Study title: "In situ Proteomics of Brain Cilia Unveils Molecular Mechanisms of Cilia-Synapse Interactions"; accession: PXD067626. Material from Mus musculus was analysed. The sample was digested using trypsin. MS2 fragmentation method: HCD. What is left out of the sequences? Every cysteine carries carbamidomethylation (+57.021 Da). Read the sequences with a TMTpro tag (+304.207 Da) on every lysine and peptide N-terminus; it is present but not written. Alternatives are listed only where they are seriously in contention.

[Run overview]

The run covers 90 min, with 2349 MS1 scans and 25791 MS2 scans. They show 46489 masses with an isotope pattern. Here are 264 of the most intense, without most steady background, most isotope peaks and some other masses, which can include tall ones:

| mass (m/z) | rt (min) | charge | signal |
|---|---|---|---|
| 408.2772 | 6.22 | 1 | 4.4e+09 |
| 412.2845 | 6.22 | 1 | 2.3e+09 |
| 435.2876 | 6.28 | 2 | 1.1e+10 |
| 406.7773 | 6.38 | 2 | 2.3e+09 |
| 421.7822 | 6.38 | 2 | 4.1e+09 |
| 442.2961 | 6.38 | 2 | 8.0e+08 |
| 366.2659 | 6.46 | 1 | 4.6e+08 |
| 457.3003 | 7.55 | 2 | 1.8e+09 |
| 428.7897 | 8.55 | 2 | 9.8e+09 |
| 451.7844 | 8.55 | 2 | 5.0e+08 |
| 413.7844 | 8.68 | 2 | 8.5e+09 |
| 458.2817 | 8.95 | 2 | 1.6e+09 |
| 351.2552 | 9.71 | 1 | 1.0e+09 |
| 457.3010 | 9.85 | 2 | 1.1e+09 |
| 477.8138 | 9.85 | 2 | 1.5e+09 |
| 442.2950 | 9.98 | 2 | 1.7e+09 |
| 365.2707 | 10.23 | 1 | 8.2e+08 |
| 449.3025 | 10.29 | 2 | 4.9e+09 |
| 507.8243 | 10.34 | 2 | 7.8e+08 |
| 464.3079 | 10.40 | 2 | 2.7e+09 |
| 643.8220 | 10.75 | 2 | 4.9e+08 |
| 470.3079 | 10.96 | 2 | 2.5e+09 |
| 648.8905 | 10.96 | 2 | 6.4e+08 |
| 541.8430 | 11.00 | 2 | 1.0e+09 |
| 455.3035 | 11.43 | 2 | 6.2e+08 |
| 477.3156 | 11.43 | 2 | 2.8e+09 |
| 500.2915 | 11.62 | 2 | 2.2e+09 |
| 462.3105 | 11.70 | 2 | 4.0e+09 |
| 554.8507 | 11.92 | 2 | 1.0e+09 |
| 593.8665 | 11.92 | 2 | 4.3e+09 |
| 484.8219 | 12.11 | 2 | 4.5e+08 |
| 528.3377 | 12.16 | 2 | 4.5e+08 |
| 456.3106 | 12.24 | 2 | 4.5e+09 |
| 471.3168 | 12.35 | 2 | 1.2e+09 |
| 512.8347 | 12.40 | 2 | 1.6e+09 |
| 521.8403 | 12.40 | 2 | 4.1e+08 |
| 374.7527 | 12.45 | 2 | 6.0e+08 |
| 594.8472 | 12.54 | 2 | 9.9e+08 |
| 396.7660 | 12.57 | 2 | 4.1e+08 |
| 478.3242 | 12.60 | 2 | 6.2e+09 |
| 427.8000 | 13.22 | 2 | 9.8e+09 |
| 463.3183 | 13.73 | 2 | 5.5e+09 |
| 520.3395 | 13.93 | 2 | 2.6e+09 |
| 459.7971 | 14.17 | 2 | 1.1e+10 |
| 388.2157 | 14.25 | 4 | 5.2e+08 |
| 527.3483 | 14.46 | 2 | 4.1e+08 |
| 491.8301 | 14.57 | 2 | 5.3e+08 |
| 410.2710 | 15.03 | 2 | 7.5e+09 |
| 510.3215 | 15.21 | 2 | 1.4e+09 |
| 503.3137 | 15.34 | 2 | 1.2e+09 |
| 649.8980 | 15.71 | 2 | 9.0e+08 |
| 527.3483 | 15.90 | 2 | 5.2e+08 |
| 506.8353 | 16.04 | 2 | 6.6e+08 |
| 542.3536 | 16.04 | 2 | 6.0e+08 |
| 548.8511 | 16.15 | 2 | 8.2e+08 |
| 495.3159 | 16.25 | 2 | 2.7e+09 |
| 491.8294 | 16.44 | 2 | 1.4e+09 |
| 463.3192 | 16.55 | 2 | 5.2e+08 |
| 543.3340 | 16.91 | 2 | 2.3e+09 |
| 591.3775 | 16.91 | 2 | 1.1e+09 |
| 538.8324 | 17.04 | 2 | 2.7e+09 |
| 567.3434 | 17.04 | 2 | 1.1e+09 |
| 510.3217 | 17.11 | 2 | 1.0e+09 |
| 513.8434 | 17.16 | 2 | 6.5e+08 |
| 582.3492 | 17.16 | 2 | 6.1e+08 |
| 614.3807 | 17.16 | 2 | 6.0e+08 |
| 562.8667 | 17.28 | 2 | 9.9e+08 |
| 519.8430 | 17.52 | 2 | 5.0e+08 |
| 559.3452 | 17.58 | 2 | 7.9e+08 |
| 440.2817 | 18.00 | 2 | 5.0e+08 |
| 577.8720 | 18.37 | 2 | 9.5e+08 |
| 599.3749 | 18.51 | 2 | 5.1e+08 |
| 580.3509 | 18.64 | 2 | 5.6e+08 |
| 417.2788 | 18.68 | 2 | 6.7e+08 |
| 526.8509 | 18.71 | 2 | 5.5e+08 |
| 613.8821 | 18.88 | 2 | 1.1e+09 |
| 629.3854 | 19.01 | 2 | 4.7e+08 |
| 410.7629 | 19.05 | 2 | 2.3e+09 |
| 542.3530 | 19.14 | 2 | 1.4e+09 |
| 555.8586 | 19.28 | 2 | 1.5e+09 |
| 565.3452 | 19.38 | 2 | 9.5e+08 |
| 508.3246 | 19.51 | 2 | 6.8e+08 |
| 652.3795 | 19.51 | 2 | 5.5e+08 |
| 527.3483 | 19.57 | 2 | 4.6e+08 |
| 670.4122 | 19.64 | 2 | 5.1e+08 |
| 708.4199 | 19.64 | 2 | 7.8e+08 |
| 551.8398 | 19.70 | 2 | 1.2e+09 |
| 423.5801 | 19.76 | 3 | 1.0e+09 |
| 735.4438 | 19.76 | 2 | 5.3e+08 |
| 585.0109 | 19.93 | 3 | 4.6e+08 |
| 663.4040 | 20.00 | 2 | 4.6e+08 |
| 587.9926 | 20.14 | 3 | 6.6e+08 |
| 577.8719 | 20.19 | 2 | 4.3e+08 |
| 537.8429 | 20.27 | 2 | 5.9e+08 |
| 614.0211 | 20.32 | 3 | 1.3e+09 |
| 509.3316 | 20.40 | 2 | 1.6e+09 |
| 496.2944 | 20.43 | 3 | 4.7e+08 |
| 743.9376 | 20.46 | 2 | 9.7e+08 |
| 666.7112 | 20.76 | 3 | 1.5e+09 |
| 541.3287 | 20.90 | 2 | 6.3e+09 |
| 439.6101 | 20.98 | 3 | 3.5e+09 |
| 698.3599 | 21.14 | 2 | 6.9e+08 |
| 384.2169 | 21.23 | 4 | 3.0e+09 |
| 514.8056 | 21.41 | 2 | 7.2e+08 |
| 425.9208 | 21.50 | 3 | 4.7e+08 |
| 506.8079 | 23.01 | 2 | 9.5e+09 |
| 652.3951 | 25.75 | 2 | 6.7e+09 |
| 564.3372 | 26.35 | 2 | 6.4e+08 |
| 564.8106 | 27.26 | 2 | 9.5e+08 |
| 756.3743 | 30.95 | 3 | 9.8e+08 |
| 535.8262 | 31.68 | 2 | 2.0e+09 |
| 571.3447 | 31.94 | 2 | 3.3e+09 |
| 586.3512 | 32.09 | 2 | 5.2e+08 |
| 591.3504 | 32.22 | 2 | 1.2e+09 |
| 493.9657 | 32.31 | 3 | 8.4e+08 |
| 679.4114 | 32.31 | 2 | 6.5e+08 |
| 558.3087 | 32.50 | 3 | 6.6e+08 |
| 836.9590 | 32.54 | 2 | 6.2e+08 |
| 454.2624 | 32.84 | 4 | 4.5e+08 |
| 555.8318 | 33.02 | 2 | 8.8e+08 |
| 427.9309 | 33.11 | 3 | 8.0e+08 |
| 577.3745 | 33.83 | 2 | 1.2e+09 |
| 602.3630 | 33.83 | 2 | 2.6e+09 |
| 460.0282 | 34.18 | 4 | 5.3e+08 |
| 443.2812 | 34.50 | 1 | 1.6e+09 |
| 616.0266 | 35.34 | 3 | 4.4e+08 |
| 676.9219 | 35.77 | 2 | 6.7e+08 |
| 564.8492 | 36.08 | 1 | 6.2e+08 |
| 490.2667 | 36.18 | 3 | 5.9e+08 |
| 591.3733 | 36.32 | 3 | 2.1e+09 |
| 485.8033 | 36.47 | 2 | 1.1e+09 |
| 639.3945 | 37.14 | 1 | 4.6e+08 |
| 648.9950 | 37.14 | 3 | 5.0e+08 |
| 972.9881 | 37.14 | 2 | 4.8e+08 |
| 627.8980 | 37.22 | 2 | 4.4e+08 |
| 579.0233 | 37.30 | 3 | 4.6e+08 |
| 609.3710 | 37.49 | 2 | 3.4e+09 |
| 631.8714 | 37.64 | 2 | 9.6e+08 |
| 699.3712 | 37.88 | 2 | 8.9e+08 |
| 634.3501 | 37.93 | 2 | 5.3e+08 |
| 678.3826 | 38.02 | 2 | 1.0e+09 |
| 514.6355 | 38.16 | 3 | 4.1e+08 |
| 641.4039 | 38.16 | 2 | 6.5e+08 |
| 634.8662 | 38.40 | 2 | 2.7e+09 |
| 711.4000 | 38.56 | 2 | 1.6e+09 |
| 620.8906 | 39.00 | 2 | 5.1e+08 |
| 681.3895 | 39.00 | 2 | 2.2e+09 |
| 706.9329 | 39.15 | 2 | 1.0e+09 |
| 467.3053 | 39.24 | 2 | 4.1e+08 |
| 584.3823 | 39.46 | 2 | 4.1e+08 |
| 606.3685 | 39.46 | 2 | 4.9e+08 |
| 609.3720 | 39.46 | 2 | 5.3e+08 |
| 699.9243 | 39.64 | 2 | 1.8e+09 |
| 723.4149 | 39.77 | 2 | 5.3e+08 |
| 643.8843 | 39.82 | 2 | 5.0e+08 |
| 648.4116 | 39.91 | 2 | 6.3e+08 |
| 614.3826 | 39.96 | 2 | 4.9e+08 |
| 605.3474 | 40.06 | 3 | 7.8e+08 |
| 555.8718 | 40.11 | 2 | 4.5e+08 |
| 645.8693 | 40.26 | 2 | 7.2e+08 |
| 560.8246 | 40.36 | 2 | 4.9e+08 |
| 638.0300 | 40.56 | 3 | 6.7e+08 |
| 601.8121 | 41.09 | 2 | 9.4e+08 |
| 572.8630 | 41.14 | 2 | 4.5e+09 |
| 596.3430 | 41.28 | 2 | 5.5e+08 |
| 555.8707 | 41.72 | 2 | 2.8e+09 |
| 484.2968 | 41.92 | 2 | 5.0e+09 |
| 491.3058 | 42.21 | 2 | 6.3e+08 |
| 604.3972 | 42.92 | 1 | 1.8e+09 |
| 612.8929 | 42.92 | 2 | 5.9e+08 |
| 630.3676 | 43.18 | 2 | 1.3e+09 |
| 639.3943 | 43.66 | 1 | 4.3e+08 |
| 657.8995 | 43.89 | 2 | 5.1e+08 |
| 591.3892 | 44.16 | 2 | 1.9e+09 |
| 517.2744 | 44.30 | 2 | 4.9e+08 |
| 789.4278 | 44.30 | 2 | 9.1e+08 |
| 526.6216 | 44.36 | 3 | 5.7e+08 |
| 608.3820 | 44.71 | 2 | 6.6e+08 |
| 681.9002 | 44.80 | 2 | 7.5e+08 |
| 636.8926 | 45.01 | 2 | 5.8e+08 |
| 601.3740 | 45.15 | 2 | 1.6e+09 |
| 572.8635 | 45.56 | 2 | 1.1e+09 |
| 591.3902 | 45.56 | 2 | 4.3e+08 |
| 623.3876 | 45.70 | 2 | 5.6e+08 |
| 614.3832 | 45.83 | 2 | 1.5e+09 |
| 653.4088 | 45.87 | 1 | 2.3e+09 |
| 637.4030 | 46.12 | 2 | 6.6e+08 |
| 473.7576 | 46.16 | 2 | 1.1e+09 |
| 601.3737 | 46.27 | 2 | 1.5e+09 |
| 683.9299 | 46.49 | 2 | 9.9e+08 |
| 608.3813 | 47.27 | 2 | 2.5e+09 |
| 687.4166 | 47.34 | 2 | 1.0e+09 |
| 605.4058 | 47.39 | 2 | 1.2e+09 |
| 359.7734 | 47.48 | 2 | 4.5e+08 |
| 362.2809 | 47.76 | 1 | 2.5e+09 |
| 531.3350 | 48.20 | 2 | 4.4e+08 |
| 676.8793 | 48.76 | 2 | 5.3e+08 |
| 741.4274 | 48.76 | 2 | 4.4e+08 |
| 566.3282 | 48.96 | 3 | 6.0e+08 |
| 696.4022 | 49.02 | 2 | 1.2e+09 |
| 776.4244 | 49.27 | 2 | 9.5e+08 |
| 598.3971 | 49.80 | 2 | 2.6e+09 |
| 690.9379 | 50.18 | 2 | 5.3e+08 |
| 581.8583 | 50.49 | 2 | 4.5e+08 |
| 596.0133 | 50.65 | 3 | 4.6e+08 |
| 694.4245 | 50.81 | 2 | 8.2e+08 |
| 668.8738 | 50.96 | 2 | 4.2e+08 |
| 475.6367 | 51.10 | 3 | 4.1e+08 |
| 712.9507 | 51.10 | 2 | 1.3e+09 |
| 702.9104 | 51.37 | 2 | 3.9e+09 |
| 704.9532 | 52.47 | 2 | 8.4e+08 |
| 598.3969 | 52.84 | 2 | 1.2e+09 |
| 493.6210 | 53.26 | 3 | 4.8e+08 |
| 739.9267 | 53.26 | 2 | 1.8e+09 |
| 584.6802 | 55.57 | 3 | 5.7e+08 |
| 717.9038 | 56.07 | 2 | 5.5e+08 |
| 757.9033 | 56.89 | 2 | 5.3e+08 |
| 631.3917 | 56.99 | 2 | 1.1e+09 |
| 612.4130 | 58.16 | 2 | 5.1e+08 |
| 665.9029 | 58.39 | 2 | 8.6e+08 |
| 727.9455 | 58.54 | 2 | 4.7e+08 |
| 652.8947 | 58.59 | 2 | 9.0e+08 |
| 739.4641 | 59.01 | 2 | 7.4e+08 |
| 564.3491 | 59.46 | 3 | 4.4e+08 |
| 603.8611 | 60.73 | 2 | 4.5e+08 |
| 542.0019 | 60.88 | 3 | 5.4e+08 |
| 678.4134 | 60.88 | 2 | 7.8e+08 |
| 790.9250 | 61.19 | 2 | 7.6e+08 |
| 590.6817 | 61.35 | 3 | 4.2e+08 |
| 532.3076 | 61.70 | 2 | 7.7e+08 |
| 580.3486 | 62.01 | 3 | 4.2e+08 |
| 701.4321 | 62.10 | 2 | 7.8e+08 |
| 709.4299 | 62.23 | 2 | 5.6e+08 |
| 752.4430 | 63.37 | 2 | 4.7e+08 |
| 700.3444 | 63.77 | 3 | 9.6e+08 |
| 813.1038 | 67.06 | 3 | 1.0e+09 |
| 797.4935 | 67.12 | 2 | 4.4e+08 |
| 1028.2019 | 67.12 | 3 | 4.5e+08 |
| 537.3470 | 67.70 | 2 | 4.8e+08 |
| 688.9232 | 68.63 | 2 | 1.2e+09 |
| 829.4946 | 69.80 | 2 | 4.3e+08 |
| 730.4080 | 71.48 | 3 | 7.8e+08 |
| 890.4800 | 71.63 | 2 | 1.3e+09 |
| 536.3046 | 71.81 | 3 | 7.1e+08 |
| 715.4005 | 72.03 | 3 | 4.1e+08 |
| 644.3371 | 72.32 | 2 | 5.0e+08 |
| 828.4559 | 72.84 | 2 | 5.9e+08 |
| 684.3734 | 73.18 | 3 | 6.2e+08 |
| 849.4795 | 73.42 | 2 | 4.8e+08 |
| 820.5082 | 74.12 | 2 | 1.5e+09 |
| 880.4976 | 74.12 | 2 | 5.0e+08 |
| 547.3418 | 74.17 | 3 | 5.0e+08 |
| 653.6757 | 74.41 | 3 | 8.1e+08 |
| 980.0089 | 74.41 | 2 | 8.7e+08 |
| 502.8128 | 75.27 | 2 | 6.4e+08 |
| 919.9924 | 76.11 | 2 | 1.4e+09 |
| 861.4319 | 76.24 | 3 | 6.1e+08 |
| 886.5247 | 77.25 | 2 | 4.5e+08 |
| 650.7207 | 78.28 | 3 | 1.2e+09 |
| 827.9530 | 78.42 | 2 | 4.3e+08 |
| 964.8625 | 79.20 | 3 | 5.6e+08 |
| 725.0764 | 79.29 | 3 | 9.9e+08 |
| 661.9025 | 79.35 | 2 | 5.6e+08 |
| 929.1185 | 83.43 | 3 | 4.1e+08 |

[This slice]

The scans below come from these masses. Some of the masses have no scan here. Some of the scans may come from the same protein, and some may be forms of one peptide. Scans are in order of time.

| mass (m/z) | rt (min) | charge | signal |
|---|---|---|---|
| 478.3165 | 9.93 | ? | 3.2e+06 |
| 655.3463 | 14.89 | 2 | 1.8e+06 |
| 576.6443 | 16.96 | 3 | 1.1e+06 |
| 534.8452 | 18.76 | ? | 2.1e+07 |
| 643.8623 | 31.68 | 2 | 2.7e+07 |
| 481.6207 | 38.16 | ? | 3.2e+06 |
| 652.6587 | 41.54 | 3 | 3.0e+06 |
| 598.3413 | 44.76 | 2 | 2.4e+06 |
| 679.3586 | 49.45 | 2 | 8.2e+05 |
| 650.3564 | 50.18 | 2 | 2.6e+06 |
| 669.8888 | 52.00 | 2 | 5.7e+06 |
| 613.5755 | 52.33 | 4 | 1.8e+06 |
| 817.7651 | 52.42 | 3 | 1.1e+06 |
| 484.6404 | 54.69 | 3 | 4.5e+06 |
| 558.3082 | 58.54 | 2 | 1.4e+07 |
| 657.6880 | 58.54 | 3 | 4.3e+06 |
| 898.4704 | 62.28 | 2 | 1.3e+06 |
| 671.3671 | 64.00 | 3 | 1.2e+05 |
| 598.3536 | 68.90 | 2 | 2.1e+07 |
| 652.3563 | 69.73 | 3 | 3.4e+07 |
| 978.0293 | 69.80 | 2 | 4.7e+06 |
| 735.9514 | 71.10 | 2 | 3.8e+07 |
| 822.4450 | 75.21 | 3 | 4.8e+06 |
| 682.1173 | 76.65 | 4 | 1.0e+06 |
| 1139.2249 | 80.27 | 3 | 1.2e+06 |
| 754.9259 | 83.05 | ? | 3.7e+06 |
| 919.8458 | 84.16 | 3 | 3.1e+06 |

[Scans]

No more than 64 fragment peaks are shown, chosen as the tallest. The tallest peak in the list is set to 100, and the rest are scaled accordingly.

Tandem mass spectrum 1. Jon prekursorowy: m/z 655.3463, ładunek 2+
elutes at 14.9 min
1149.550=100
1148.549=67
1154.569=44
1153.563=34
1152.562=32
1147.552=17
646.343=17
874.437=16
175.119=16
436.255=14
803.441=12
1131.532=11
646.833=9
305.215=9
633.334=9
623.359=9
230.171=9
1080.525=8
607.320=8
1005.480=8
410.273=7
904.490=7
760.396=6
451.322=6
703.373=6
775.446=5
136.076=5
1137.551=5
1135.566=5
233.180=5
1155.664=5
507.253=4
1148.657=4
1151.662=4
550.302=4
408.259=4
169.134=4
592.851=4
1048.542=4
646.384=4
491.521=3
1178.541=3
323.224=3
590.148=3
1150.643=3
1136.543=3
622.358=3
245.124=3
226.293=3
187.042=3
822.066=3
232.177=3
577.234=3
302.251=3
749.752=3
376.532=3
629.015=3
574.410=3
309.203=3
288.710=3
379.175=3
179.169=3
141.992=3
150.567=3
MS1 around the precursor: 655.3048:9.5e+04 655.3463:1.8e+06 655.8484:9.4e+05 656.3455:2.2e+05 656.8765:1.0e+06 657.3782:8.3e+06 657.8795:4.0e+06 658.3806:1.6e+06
Candidates:
* MNGPVTSGSR - secure
Marked peaks:
  175.119 y1
  507.253 y5
  703.373 y7
  760.396 y8
  874.437 y9
  436.255 b1
  550.302 b2
  607.320 b3
  803.441 b5
  904.490 b6
  1048.542 b8
  1135.566 b9
  245.124 y2-NH3
  408.259 a1
  775.446 a5
  646.343 precursor-H2O²⁺
  646.833 precursor-NH3²⁺
  305.215 tag ion

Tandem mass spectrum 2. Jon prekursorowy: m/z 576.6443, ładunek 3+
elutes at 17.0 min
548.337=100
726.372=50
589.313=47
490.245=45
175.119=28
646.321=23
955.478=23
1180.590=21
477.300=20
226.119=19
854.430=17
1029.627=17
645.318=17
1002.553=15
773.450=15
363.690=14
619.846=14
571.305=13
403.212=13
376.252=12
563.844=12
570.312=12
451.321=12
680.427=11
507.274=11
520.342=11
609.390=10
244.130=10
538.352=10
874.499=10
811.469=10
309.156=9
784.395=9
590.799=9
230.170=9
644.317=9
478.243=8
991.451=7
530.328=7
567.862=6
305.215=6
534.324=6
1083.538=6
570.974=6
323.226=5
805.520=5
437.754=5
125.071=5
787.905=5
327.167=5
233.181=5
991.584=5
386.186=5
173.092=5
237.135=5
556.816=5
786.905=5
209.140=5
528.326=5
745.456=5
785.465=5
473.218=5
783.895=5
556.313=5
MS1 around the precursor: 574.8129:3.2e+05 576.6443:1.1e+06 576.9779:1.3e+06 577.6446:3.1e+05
Candidates:
* ATAPQTQHVSPMR - secure
Marked peaks:
  175.119 y1
  403.212 y3
  490.245 y4
  589.313 y5
  726.372 y6
  363.690 y6²⁺
  854.430 y7
  955.478 y8
  478.243 y8²⁺
  1083.538 y9
  1180.590 y10
  590.799 y10²⁺
  376.252 b1
  477.300 b2
  548.337 b3
  773.450 b5
  874.499 b6
  1002.553 b7
  570.312 b8²⁺
  619.846 b9²⁺
  386.186 y3-NH3
  473.218 y4-NH3
  571.305 y5-H2O
  530.328 b3-H2O
  520.342 a3
  745.456 a5
  570.974 precursor-NH3³⁺
  173.092 internal-TA
  209.140 internal-HV-CO
  226.119 internal-PQ
  237.135 internal-HV
  309.156 internal-PQT-H2O
  327.167 internal-PQT
  305.215 tag ion

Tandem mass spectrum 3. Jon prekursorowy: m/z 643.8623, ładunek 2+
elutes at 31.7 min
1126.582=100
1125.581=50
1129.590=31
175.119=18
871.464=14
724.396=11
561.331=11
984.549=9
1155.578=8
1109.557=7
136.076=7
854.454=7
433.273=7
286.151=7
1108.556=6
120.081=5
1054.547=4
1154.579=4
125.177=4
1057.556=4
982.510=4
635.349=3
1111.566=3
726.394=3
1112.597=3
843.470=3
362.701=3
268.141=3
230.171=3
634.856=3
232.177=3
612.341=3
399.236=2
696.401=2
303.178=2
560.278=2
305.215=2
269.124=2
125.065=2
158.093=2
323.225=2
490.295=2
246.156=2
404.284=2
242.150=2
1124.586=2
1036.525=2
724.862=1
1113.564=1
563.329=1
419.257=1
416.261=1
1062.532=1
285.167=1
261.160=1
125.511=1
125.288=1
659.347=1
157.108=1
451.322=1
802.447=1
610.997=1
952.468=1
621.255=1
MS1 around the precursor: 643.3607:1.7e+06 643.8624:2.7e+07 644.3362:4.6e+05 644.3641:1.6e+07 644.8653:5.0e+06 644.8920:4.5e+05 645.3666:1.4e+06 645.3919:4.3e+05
Candidates:
* QQYFIQR - secure
Marked peaks:
  175.119 y1
  303.178 y2
  416.261 y3
  563.329 y4
  726.394 y5
  854.454 y6
  433.273 b1
  561.331 b2
  724.396 b3
  871.464 b4
  984.549 b5
  1112.597 b6
  157.108 y1-H2O
  158.093 y1-NH3
  285.167 y2-H2O
  286.151 y2-NH3
  399.236 y3-NH3
  696.401 a3
  843.470 a4
  634.856 precursor-H2O²⁺
  635.349 precursor-NH3²⁺
  120.081 immonium F
  136.076 immonium Y
  305.215 tag ion

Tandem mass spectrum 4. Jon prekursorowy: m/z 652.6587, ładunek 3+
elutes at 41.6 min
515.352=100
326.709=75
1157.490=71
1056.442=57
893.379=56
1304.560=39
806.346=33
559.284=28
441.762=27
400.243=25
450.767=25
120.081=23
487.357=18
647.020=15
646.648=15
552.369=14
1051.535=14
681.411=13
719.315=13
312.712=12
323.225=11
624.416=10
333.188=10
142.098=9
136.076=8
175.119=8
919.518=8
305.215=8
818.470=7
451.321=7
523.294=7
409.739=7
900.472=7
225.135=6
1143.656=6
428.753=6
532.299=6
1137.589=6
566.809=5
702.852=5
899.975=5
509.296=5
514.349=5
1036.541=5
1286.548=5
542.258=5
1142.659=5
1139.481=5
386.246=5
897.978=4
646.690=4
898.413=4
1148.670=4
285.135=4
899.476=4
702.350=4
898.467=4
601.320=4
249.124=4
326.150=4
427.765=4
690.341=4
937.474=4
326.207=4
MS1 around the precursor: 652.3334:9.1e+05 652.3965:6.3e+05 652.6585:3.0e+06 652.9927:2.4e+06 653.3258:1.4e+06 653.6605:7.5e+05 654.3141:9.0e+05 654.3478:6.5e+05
Candidates:
* PLHFTYSSCPEASR - secure
Marked peaks:
  175.119 y1
  333.188 y3
  559.284 y5
  719.315 y6
  806.346 y7
  893.379 y8
  1056.442 y9
  1157.490 y10
  1304.560 y11
  515.352 b2
  326.709 b3²⁺
  400.243 b4²⁺
  450.767 b5²⁺
  532.299 b6²⁺
  542.258 y5-NH3
  1139.481 y10-H2O
  1286.548 y11-H2O
  441.762 b5-H2O²⁺
  523.294 b6-H2O²⁺
  566.809 b7-H2O²⁺
  690.341 b9-H2O²⁺
  487.357 a2
  624.416 a3
  249.124 internal-FT
  285.135 internal-HF
  120.081 immonium F
  136.076 immonium Y
  305.215 tag ion

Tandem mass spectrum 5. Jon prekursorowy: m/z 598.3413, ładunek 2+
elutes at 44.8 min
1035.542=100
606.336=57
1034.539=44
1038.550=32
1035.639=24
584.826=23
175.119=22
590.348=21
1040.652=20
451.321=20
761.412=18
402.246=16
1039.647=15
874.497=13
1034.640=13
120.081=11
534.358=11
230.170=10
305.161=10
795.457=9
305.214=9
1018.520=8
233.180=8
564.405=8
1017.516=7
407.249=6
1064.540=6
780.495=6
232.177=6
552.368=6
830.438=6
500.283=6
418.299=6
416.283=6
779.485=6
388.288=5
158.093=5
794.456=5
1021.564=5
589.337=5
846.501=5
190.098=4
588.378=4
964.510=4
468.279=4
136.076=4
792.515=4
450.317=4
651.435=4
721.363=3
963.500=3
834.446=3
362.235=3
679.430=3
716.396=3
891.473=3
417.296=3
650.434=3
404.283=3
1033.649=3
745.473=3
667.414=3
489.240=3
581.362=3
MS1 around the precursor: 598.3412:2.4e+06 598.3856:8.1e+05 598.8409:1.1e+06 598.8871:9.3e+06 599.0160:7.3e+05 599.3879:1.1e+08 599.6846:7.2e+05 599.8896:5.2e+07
Candidates:
* GIDGGGIFR - secure
Marked peaks:
  175.119 y1
  606.336 y6
  721.363 y7
  834.446 y8
  362.235 b1
  590.348 b3
  761.412 b6
  874.497 b7
  1021.564 b8
  158.093 y1-NH3
  305.161 y2-NH3
  846.501 a7
  589.337 precursor-H2O²⁺
  120.081 immonium F
  305.214 tag ion

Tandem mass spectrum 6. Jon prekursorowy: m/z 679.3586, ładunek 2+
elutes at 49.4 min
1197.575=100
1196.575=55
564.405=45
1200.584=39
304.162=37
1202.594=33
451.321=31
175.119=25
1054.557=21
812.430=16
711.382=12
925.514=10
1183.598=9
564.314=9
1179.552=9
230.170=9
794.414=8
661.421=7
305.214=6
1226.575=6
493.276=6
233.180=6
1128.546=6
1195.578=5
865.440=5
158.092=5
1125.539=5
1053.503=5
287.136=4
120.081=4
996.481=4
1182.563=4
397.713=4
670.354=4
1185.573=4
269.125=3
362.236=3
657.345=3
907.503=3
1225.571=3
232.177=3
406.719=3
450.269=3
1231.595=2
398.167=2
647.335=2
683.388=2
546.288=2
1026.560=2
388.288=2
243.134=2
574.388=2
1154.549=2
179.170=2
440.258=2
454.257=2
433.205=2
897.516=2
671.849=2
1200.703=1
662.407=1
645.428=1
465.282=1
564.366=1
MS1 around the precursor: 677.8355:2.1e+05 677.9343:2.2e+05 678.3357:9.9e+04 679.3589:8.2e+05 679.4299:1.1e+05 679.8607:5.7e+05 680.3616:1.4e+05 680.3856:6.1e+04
Candidates:
* GMAFTLEER - secure
Marked peaks:
  175.119 y1
  304.162 y2
  433.205 y3
  546.288 y4
  647.335 y5
  865.440 y7
  996.481 y8
  362.236 b1
  493.276 b2
  564.314 b3
  711.382 b4
  812.430 b5
  925.514 b6
  1054.557 b7
  1183.598 b8
  158.092 y1-NH3
  287.136 y2-NH3
  907.503 b6-H2O
  465.282 a2
  683.388 a4
  897.516 a6
  1026.560 a7
  670.354 precursor-H2O²⁺
  120.081 immonium F
  305.214 tag ion

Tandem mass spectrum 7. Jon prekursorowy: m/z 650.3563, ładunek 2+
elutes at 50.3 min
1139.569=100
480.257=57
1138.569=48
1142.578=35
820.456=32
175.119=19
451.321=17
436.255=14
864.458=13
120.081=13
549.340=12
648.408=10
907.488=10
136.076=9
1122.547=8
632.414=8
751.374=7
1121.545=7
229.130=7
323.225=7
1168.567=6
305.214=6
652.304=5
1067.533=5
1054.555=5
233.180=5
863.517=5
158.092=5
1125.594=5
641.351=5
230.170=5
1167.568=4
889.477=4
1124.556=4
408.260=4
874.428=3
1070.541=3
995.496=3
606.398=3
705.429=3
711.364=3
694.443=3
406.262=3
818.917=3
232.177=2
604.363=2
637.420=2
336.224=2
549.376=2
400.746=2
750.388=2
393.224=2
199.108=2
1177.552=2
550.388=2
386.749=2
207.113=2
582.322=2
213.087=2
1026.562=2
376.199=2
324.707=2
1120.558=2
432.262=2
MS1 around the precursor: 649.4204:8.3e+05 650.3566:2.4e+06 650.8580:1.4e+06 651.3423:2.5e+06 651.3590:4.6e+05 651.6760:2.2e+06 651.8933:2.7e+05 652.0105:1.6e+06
Candidates:
* MLVGDSFAR - secure
Marked peaks:
  175.119 y1
  393.224 y3
  480.257 y4
  652.304 y6
  751.374 y7
  864.458 y8
  436.255 b1
  549.340 b2
  648.408 b3
  705.429 b4
  820.456 b5
  907.488 b6
  1054.555 b7
  1125.594 b8
  158.092 y1-NH3
  229.130 y2-NH3
  376.199 y3-NH3
  889.477 b6-H2O
  408.260 a1
  1026.562 a7
  641.351 precursor-H2O²⁺
  120.081 immonium F
  305.214 tag ion

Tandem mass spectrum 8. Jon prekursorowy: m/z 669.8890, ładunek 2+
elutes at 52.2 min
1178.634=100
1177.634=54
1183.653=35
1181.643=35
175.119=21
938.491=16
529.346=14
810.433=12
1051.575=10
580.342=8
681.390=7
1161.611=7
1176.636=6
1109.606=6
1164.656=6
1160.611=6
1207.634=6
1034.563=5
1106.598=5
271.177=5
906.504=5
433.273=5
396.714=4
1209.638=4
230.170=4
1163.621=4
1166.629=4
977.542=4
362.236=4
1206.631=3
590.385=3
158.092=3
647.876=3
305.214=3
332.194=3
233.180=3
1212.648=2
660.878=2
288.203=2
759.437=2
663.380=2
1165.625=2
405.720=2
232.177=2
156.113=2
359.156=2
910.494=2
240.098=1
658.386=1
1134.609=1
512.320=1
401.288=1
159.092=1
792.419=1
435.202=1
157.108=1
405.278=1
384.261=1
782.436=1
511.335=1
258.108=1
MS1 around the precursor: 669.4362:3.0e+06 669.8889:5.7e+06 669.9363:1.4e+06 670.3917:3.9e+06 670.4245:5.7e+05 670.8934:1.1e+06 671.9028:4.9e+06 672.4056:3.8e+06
Candidates:
* GAFTEQILR - secure
Marked peaks:
  175.119 y1
  288.203 y2
  401.288 y3
  529.346 y4
  658.386 y5
  759.437 y6
  906.504 y7
  977.542 y8
  362.236 b1
  433.273 b2
  580.342 b3
  681.390 b4
  810.433 b5
  938.491 b6
  1051.575 b7
  1164.656 b8
  157.108 y1-H2O
  158.092 y1-NH3
  271.177 y2-NH3
  384.261 y3-NH3
  511.335 y4-H2O
  512.320 y4-NH3
  663.380 b4-H2O
  792.419 b5-H2O
  405.278 a2
  782.436 a5
  910.494 a6
  660.878 precursor-H2O²⁺
  359.156 internal-TEQ
  305.214 tag ion

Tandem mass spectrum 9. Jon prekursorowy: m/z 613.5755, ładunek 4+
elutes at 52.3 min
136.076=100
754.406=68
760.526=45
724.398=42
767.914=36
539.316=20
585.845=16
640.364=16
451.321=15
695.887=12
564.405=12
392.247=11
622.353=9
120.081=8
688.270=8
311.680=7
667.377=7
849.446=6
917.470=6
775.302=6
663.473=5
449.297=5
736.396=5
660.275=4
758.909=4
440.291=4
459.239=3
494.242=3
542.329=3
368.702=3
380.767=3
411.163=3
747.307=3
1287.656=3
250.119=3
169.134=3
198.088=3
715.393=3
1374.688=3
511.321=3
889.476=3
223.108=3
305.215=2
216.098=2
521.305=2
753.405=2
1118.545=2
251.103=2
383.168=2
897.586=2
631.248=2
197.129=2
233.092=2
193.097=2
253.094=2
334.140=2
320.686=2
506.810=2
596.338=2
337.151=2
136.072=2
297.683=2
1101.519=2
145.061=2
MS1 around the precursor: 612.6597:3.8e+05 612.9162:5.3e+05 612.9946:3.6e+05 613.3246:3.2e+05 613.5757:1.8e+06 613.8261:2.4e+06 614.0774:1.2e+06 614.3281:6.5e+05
Candidates:
* SFTNYSGGYSADHPVIK - secure
Marked peaks:
  451.321 y1
  564.405 y2
  663.473 y3
  760.526 y4
  380.767 y4²⁺
  897.586 y5
  449.297 y5²⁺
  506.810 y6²⁺
  542.329 y7²⁺
  585.845 y8²⁺
  667.377 y9²⁺
  695.887 y10²⁺
  724.398 y11²⁺
  767.914 y12²⁺
  849.446 y13²⁺
  392.247 b1
  539.316 b2
  640.364 b3
  754.406 b4
  917.470 b5
  1118.545 b8
  715.393 y11-H2O²⁺
  758.909 y12-H2O²⁺
  521.305 b2-H2O
  622.353 b3-H2O
  736.396 b4-H2O
  1101.519 b8-NH3
  511.321 a2
  889.476 a5
  145.061 internal-SG
  169.134 internal-PV-CO
  197.129 internal-PV
  198.088 internal-TN-H2O
  216.098 internal-TN
  223.108 internal-YS-CO
  233.092 internal-YS-H2O
  251.103 internal-YS
  253.094 internal-DH
  411.163 internal-SADH
  120.081 immonium F
  136.076 immonium Y
  305.215 tag ion

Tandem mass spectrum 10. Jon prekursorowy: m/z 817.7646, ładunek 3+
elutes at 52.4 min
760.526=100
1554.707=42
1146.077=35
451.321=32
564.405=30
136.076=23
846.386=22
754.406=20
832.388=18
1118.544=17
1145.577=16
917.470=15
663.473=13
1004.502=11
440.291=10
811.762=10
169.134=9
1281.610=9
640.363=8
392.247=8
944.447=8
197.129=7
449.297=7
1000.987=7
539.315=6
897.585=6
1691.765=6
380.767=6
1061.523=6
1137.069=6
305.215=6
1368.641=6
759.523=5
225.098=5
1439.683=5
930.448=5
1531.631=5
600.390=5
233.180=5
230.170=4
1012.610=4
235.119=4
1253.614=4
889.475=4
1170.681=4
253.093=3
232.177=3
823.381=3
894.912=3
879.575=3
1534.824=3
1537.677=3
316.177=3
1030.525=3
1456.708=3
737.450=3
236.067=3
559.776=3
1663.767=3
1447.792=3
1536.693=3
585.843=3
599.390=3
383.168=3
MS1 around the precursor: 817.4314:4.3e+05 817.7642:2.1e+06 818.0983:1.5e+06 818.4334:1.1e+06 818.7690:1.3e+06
Same neutral mass as scan 9, in a different charge state and at about the same time. The peaks in common include scan 9's y1, y2, y3, y4, y4²⁺, y5, y5²⁺ and y8²⁺.
Candidates:
* SFTNYSGGYSADHPVIK - secure
Marked peaks:
  451.321 y1
  564.405 y2
  663.473 y3
  760.526 y4
  380.767 y4²⁺
  897.585 y5
  449.297 y5²⁺
  1012.610 y6
  1170.681 y8
  585.843 y8²⁺
  1447.792 y11
  1534.824 y12
  1030.525 y16²⁺
  392.247 b1
  539.315 b2
  640.363 b3
  754.406 b4
  917.470 b5
  1004.502 b6
  1061.523 b7
  1118.544 b8
  1281.610 b9
  1368.641 b10
  1439.683 b11
  1554.707 b12
  1691.765 b13
  846.386 b13²⁺
  894.912 b14²⁺
  944.447 b15²⁺
  1000.987 b16²⁺
  1536.693 b12-H2O
  1537.677 b12-NH3
  889.475 a5
  1253.614 a9
  1663.767 a13
  811.762 precursor-H2O³⁺
  169.134 internal-PV-CO
  197.129 internal-PV
  225.098 internal-DH-CO
  235.119 internal-HP
  253.093 internal-DH
  136.076 immonium Y
  305.215 tag ion

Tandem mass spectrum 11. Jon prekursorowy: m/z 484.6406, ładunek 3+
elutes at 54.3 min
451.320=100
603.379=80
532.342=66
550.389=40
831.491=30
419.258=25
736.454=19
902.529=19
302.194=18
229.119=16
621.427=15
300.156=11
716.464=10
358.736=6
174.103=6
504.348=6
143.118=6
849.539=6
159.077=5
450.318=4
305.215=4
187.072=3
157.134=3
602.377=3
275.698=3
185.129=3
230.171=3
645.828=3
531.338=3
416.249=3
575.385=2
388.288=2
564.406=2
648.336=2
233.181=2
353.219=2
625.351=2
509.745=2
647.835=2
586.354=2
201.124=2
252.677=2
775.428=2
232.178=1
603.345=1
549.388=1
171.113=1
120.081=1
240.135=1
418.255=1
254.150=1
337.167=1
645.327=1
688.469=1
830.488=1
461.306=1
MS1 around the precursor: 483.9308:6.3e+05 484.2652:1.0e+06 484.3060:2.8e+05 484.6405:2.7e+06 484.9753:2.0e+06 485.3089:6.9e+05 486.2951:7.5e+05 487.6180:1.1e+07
Candidates:
* NIALDAVK - secure
Marked peaks:
  451.320 y1
  550.389 y2
  275.698 y2²⁺
  621.427 y3
  736.454 y4
  849.539 y5
  419.258 b1
  532.342 b2
  603.379 b3
  716.464 b4
  831.491 b5
  902.529 b6
  586.354 b3-NH3
  504.348 a2
  575.385 a3
  688.469 a4
  143.118 internal-AV-CO
  157.134 internal-IA-CO
  159.077 internal-DA-CO
  171.113 internal-AV
  185.129 internal-IA
  187.072 internal-DA
  201.124 internal-LD-CO
  229.119 internal-LD
  300.156 internal-ALD
  305.215 tag ion

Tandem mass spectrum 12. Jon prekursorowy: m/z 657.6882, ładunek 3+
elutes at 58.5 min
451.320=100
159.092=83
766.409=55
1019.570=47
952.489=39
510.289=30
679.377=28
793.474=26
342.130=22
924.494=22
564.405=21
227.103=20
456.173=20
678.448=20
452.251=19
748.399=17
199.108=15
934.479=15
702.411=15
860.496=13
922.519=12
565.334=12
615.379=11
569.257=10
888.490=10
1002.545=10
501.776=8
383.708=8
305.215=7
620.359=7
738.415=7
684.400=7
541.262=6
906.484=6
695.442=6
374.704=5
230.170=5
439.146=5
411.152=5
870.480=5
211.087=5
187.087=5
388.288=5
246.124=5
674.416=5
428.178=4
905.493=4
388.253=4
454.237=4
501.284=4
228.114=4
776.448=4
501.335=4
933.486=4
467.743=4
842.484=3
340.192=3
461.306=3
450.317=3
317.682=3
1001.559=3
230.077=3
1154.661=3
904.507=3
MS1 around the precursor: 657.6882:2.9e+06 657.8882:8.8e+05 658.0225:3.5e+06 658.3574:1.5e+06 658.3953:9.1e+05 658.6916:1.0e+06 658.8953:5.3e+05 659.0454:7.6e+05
Candidates:
* M[Oxidation]LNSWPEDNIK - secure
Marked peaks:
  451.320 y1
  564.405 y2
  678.448 y3
  793.474 y4
  922.519 y5
  1019.570 y6
  510.289 y6²⁺
  452.251 b1
  565.334 b2
  679.377 b3
  766.409 b4
  952.489 b5
  776.448 y4-NH3
  904.507 y5-H2O
  905.493 y5-NH3
  1001.559 y6-H2O
  1002.545 y6-NH3
  501.284 y6-H2O²⁺
  501.776 y6-NH3²⁺
  501.335 b2-CH4SO
  615.379 b3-CH4SO
  702.411 b4-CH4SO
  748.399 b4-H2O
  888.490 b5-CH4SO
  934.479 b5-H2O
  738.415 a4
  924.494 a5
  199.108 internal-PE-CO
  227.103 internal-PE
  230.077 internal-DN
  342.130 internal-PED
  456.173 internal-PEDN
  569.257 internal-PEDNI
  159.092 immonium W
  305.215 tag ion

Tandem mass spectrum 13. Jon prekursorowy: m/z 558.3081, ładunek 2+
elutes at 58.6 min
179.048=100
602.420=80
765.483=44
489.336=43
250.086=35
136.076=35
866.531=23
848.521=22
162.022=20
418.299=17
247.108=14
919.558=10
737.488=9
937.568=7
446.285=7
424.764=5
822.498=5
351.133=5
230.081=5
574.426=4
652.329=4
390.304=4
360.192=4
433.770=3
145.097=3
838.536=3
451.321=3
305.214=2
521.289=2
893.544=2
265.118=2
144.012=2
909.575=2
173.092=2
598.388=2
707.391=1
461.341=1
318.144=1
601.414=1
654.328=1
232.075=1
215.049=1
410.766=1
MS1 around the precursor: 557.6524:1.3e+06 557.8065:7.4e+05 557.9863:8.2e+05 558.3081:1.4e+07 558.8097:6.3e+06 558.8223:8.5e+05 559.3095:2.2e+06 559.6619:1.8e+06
Candidates:
* LALYTAC - secure
Marked peaks:
  179.048 y1
  250.086 y2
  351.133 y3
  418.299 b1
  489.336 b2
  602.420 b3
  765.483 b4
  866.531 b5
  937.568 b6
  232.075 y2-H2O
  848.521 b5-H2O
  919.558 b6-H2O
  390.304 a1
  461.341 a2
  574.426 a3
  737.488 a4
  838.536 a5
  909.575 a6
  145.097 internal-TA-CO
  173.092 internal-TA
  247.108 internal-YT-H2O
  265.118 internal-YT
  136.076 immonium Y
  305.214 tag ion

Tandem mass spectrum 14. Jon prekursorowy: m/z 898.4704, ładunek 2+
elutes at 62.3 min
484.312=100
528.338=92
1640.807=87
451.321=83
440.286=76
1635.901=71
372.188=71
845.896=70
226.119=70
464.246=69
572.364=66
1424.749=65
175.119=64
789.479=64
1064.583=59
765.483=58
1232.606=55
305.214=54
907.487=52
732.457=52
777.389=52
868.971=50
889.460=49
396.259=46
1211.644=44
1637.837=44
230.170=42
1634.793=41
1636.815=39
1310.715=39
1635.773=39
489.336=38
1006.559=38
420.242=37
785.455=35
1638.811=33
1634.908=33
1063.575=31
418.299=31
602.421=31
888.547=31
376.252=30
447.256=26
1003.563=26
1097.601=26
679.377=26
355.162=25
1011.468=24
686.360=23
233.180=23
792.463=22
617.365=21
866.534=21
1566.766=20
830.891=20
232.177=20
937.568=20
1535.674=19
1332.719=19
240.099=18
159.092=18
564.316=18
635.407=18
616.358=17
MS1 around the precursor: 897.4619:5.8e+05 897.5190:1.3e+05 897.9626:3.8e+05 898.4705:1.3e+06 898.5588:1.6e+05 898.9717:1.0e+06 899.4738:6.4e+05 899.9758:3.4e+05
Relative to scan 13, the neutral mass is about 680.32 Da heavier. Recurring here: that scan's b1, b2, b3, b4, b5 and b6.
Candidates:
* LALYTACGGVNPQQ - secure
Marked peaks:
  372.188 y3
  418.299 b1
  489.336 b2
  602.421 b3
  765.483 b4
  866.534 b5
  937.568 b6
  1097.601 b7
  1211.644 b9
  1310.715 b10
  1424.749 b11
  355.162 y3-NH3
  889.460 precursor-H2O²⁺
  305.214 tag ion

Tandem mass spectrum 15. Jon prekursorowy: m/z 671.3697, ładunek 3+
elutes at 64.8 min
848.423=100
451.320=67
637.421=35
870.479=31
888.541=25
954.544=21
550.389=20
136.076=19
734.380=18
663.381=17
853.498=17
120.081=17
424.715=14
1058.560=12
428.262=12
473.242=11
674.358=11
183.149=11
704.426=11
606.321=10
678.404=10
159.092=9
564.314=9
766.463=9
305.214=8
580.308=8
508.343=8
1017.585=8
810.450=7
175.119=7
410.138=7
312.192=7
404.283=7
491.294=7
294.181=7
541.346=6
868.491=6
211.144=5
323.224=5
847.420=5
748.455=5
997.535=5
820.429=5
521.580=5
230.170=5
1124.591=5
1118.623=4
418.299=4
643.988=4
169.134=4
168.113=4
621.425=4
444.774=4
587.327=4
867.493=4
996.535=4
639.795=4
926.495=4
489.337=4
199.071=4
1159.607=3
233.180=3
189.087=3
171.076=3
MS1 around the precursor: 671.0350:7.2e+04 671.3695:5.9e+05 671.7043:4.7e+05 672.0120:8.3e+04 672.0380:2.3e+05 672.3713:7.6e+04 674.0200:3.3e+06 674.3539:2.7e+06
Candidates:
* WDQNPLTSESVK - secure
Marked peaks:
  451.320 y1
  550.389 y2
  637.421 y3
  766.463 y4
  853.498 y5
  954.544 y6
  491.294 b1
  606.321 b2
  734.380 b3
  848.423 b4
  1058.560 b6
  1159.607 b7
  748.455 y4-H2O
  820.429 a4
  171.076 internal-TS-H2O
  183.149 internal-PL-CO
  189.087 internal-TS
  211.144 internal-PL
  294.181 internal-PLT-H2O
  312.192 internal-PLT
  159.092 immonium W
  305.214 tag ion

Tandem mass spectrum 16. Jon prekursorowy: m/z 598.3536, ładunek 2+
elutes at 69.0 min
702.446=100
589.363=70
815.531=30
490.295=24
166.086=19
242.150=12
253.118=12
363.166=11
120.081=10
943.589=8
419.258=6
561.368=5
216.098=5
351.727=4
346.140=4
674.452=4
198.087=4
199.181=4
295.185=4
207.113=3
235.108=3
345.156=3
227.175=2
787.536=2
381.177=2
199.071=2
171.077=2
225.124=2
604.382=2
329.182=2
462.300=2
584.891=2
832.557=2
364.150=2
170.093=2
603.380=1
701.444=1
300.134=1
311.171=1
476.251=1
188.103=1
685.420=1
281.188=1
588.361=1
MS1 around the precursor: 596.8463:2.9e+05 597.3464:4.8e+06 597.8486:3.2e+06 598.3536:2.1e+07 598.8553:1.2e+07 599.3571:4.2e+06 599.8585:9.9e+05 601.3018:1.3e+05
Candidates:
* NAVIIQSF - secure
Marked peaks:
  166.086 y1
  253.118 y2
  381.177 y3
  419.258 b1
  490.295 b2
  589.363 b3
  702.446 b4
  815.531 b5
  943.589 b6
  235.108 y2-H2O
  363.166 y3-H2O
  364.150 y3-NH3
  476.251 y4-H2O
  685.420 b4-NH3
  462.300 a2
  561.368 a3
  674.452 a4
  787.536 a5
  188.103 internal-QS-CO
  198.087 internal-QS-H2O
  199.181 internal-II-CO
  216.098 internal-QS
  227.175 internal-II
  242.150 internal-IQ
  311.171 internal-IQS-H2O
  329.182 internal-IQS
  120.081 immonium F

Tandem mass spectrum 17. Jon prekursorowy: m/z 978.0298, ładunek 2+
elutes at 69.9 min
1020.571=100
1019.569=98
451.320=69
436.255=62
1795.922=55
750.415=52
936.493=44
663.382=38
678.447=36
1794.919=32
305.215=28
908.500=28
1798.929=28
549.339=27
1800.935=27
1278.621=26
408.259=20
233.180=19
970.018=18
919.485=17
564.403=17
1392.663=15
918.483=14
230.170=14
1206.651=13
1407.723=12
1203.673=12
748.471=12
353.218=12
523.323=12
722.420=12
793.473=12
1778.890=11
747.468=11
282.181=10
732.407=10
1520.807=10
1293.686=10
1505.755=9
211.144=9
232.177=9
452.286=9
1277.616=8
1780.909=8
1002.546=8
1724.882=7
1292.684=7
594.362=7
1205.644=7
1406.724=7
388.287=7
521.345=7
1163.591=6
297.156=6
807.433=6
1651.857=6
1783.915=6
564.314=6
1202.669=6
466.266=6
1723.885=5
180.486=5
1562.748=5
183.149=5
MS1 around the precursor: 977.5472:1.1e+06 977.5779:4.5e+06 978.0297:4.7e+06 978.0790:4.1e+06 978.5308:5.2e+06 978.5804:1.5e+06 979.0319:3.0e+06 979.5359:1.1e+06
Relative to scan 12, the neutral mass is about 16.00 Da lighter. Recurring here: scan 12's y1, y2, y3, y4 and y6. Shifted by that mass: that scan's b1 to 436.255, b2 to 549.339, b3 to 663.382, b4 to 750.415, b5 to 936.493.
Candidates:
* MLNSWPEDNIK - secure
Marked peaks:
  451.320 y1
  564.403 y2
  678.447 y3
  793.473 y4
  1019.569 y6
  1205.644 y7
  1292.684 y8
  1406.724 y9
  436.255 b1
  549.339 b2
  663.382 b3
  750.415 b4
  936.493 b5
  1277.616 b8
  1002.546 y6-NH3
  732.407 b4-H2O
  918.483 b5-H2O
  408.259 a1
  521.345 a2
  722.420 a4
  908.500 a5
  305.215 tag ion
  1020.571 y6+i
  1293.686 y8+i

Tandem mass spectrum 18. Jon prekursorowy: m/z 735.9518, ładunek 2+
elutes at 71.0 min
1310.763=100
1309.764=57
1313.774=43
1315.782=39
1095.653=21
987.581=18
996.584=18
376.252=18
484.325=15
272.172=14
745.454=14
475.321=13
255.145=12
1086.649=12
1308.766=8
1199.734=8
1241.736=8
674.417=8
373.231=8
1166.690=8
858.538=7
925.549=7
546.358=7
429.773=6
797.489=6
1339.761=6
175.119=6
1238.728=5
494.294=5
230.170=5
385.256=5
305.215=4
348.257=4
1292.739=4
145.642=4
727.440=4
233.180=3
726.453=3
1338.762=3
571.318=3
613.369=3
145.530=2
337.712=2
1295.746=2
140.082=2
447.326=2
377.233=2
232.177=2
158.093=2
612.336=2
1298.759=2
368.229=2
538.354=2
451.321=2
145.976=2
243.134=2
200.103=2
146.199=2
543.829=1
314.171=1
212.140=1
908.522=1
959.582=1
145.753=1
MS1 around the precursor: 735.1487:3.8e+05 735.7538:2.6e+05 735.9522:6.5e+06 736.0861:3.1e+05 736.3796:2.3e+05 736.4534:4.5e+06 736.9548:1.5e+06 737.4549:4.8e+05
Candidates:
* AVAQALEVIPR - secure
Marked peaks:
  175.119 y1
  272.172 y2
  385.256 y3
  484.325 y4
  613.369 y5
  726.453 y6
  797.489 y7
  925.549 y8
  996.584 y9
  1095.653 y10
  376.252 b1
  475.321 b2
  546.358 b3
  674.417 b4
  745.454 b5
  858.538 b6
  987.581 b7
  1086.649 b8
  1199.734 b9
  158.093 y1-NH3
  255.145 y2-NH3
  368.229 y3-NH3
  908.522 y8-NH3
  348.257 a1
  447.326 a2
  959.582 a7
  727.440 precursor-NH3²⁺
  314.171 internal-ALE
  305.215 tag ion

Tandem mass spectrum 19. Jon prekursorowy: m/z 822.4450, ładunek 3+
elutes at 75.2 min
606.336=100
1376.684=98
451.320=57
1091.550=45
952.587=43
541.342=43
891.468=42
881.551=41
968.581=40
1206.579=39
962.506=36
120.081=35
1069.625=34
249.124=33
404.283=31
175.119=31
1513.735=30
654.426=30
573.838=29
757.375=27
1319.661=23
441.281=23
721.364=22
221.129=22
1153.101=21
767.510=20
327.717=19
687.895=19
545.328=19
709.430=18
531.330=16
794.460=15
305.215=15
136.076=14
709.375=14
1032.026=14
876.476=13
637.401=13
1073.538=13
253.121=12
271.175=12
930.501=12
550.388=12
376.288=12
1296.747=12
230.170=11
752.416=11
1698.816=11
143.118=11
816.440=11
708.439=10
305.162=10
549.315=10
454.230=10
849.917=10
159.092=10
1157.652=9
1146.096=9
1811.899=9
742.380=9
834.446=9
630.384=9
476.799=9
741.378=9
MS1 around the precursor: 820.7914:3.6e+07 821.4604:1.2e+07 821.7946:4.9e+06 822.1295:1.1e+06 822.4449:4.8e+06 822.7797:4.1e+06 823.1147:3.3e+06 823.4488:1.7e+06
Relative to scan 5, the neutral mass is about 1269.65 Da heavier. Shared peaks include scan 5's y1, y6, y7 and y8.
Candidates:
* VHLLNAHGLDEAGIDGGGIFR - secure
Marked peaks:
  175.119 y1
  549.315 y5
  606.336 y6
  721.364 y7
  834.446 y8
  891.468 y9
  962.506 y10
  1091.550 y11
  1206.579 y12
  1319.661 y13
  1376.684 y14
  1513.735 y15
  757.375 y15²⁺
  1698.816 y17
  849.917 y17²⁺
  1811.899 y18
  404.283 b1
  541.342 b2
  271.175 b2²⁺
  654.426 b3
  327.717 b3²⁺
  767.510 b4
  881.551 b5
  441.281 b5²⁺
  952.587 b6
  476.799 b6²⁺
  545.328 b7²⁺
  573.838 b8²⁺
  630.384 b9²⁺
  687.895 b10²⁺
  752.416 b11²⁺
  816.440 b13²⁺
  930.501 b15²⁺
  305.162 y2-NH3
  1073.538 y11-H2O
  376.288 a1
  120.081 immonium F
  305.215 tag ion

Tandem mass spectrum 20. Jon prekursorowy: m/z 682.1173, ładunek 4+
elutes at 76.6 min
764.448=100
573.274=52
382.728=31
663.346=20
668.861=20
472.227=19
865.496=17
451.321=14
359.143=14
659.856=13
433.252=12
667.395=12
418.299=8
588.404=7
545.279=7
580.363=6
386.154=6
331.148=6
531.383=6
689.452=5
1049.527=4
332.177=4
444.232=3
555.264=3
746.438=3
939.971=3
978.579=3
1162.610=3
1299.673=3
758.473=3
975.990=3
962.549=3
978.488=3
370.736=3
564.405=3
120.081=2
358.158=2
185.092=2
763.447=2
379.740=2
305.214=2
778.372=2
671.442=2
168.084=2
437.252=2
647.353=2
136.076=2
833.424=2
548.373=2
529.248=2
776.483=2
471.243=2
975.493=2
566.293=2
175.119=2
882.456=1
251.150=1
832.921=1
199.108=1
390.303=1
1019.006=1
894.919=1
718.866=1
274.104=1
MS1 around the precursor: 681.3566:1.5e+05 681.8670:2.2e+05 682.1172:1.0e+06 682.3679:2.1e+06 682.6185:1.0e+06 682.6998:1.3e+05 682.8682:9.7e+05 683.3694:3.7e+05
Candidates:
* LLGTSADVDIHHLASLDPEVYR - secure
Marked peaks:
  175.119 y1
  437.252 y3
  566.293 y4
  663.346 y5
  332.177 y5²⁺
  778.372 y6
  978.488 y8
  1049.527 y9
  1162.610 y10
  1299.673 y11
  718.866 y12²⁺
  832.921 y14²⁺
  882.456 y15²⁺
  939.971 y16²⁺
  975.493 y17²⁺
  1019.006 y18²⁺
  418.299 b1
  531.383 b2
  588.404 b3
  689.452 b4
  776.483 b5
  962.549 b7
  671.442 b4-H2O
  758.473 b5-H2O
  390.303 a1
  274.104 internal-SAD
  136.076 immonium Y
  305.214 tag ion
  833.424 y14²⁺+i
  975.990 y17²⁺+i

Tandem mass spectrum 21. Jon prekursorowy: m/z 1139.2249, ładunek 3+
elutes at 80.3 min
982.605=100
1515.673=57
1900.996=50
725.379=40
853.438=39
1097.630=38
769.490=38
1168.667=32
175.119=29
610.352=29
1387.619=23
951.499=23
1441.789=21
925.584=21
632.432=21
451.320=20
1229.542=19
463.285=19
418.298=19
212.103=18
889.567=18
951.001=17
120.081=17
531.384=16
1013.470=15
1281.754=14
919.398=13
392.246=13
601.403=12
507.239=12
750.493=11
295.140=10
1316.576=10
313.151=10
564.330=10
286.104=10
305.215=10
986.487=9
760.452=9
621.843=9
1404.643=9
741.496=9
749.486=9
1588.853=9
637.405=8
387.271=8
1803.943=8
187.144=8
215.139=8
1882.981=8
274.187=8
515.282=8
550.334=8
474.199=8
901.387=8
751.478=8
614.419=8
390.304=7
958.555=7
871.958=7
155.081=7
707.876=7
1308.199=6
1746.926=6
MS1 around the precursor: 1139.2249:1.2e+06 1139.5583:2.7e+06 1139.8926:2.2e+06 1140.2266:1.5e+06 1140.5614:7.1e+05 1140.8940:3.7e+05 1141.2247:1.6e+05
Candidates:
* SAFDQCTDSAQPGGTFCLADGPNLTLLVR - secure
Marked peaks:
  175.119 y1
  274.187 y2
  387.271 y3
  601.403 y5
  925.584 y8
  982.605 y9
  1097.630 y10
  1168.667 y11
  1281.754 y12
  1441.789 y13
  1588.853 y14
  1746.926 y16
  1803.943 y17
  1900.996 y18
  951.001 y18²⁺
  392.246 b1
  463.285 b2
  610.352 b3
  725.379 b4
  853.438 b5
  1013.470 b6
  1229.542 b8
  1316.576 b9
  1387.619 b10
  1515.673 b11
  1882.981 y18-H2O
  155.081 internal-PG
  187.144 internal-LT-CO
  212.103 internal-PN
  215.139 internal-LT
  313.151 internal-PGGT
  120.081 immonium F
  305.215 tag ion
  951.499 y18²⁺+i

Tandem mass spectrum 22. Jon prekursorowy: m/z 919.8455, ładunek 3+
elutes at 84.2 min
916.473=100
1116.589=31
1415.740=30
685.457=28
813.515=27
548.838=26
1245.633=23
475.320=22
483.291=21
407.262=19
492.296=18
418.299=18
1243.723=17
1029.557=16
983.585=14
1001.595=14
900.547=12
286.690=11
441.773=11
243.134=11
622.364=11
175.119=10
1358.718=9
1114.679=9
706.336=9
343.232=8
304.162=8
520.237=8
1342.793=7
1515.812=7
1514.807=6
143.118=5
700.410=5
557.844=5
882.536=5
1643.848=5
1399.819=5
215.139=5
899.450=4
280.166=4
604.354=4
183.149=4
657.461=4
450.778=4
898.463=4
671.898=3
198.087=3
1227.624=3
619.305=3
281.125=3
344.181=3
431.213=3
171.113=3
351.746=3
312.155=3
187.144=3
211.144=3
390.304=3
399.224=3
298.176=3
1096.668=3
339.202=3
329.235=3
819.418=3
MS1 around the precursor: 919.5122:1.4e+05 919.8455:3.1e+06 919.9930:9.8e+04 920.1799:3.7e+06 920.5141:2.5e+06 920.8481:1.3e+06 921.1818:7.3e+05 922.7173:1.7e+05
Candidates:
* IGPLQSTLEVGLESLPLSVSEER - secure
Marked peaks:
  175.119 y1
  304.162 y2
  520.237 y4
  619.305 y5
  706.336 y6
  819.418 y7
  916.473 y8
  1029.557 y9
  1116.589 y10
  1245.633 y11
  1358.718 y12
  1415.740 y13
  1514.807 y14
  1643.848 y15
  418.299 b1
  475.320 b2
  685.457 b4
  813.515 b5
  900.547 b6
  1001.595 b7
  1114.679 b8
  1243.723 b9
  1342.793 b10
  1399.819 b11
  898.463 y8-H2O
  899.450 y8-NH3
  1227.624 y11-H2O
  882.536 b6-H2O
  983.585 b7-H2O
  1096.668 b8-H2O
  390.304 a1
  657.461 a4
  143.118 internal-GL-CO
  171.113 internal-GL
  183.149 internal-PL-CO
  187.144 internal-TL-CO
  211.144 internal-PL
  215.139 internal-TL
  243.134 internal-LE
  280.166 internal-SLP-H2O
  298.176 internal-SLP
  339.202 internal-PLQ
  344.181 internal-TLE
  399.224 internal-LEVG
  431.213 internal-STLE
  1515.812 y14+i

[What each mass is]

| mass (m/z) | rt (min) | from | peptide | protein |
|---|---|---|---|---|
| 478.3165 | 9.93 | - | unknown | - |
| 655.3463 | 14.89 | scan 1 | MNGPVTSGSR | Eef1d |
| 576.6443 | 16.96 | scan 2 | ATAPQTQHVSPMR | Eef1d |
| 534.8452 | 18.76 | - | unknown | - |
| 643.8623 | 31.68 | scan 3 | QQYFIQR | Ube3c |
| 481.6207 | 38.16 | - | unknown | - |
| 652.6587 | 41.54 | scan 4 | PLHFTYSSCPEASR | Ube3c |
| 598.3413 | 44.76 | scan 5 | GIDGGGIFR | Ube3c |
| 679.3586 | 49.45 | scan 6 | GMAFTLEER | Me3 |
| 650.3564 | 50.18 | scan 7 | MLVGDSFAR | Ube3c |
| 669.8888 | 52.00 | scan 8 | GAFTEQILR | Me3 |
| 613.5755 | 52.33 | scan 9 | SFTNYSGGYSADHPVIK | Ube3c |
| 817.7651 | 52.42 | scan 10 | SFTNYSGGYSADHPVIK | Ube3c |
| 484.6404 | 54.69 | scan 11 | NIALDAVK | Cct3 |
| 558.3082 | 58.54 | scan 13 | LALYTAC | Me3 (or a close relative) |
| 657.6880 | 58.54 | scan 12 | M[Oxidation]LNSWPEDNIK | Me3 |
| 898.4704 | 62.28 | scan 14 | LALYTACGGVNPQQ | Me3 (or a close relative) |
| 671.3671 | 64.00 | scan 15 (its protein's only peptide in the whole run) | WDQNPLTSESVK | Pgm2 (rests on one peptide) |
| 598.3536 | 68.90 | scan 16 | NAVIIQSF | Ube3c |
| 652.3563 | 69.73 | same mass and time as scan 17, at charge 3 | MLNSWPEDNIK | Me3 |
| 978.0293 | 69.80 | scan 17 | MLNSWPEDNIK | Me3 |
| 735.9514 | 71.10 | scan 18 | AVAQALEVIPR | Cct3 |
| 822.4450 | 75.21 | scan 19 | VHLLNAHGLDEAGIDGGGIFR | Ube3c |
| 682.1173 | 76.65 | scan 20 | LLGTSADVDIHHLASLDPEVYR | Ube3c |
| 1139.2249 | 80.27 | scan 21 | SAFDQCTDSAQPGGTFCLADGPNLTLLVR | Ube3c |
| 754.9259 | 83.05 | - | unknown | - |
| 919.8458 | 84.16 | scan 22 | IGPLQSTLEVGLESLPLSVSEER | Ube3c |

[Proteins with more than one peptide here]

- Scans 1 and 2: 2 peptides of Elongation factor 1-delta (Eef1d, P57776). These scans cover residues 29-38 and 124-136 of its 281 residues.
- Scans 3, 4, 5, 7, 9, 10, 16, 19, 20, 21 and 22: 10 peptides of Ubiquitin-protein ligase E3C (Ube3c, Q80U95). These scans cover residues 48-55, 64-99, 244-257, 659-681, 754-774, 808-816, 847-868 and 978-994 of its 1083 residues.
- Scans 6, 8, 12, 13, 14 and 17: 5 peptides of NADP-dependent malic enzyme, mitochondrial (Me3, Q8BMF3). These scans cover residues 62-70, 171-181, 209-222 and 419-427 of its 604 residues. 2 of the peptides could also come from a close relative.
- Scans 11 and 18: 2 peptides of T-complex protein 1 subunit gamma (Cct3, P80318). These scans cover residues 174-181 and 439-449 of its 545 residues.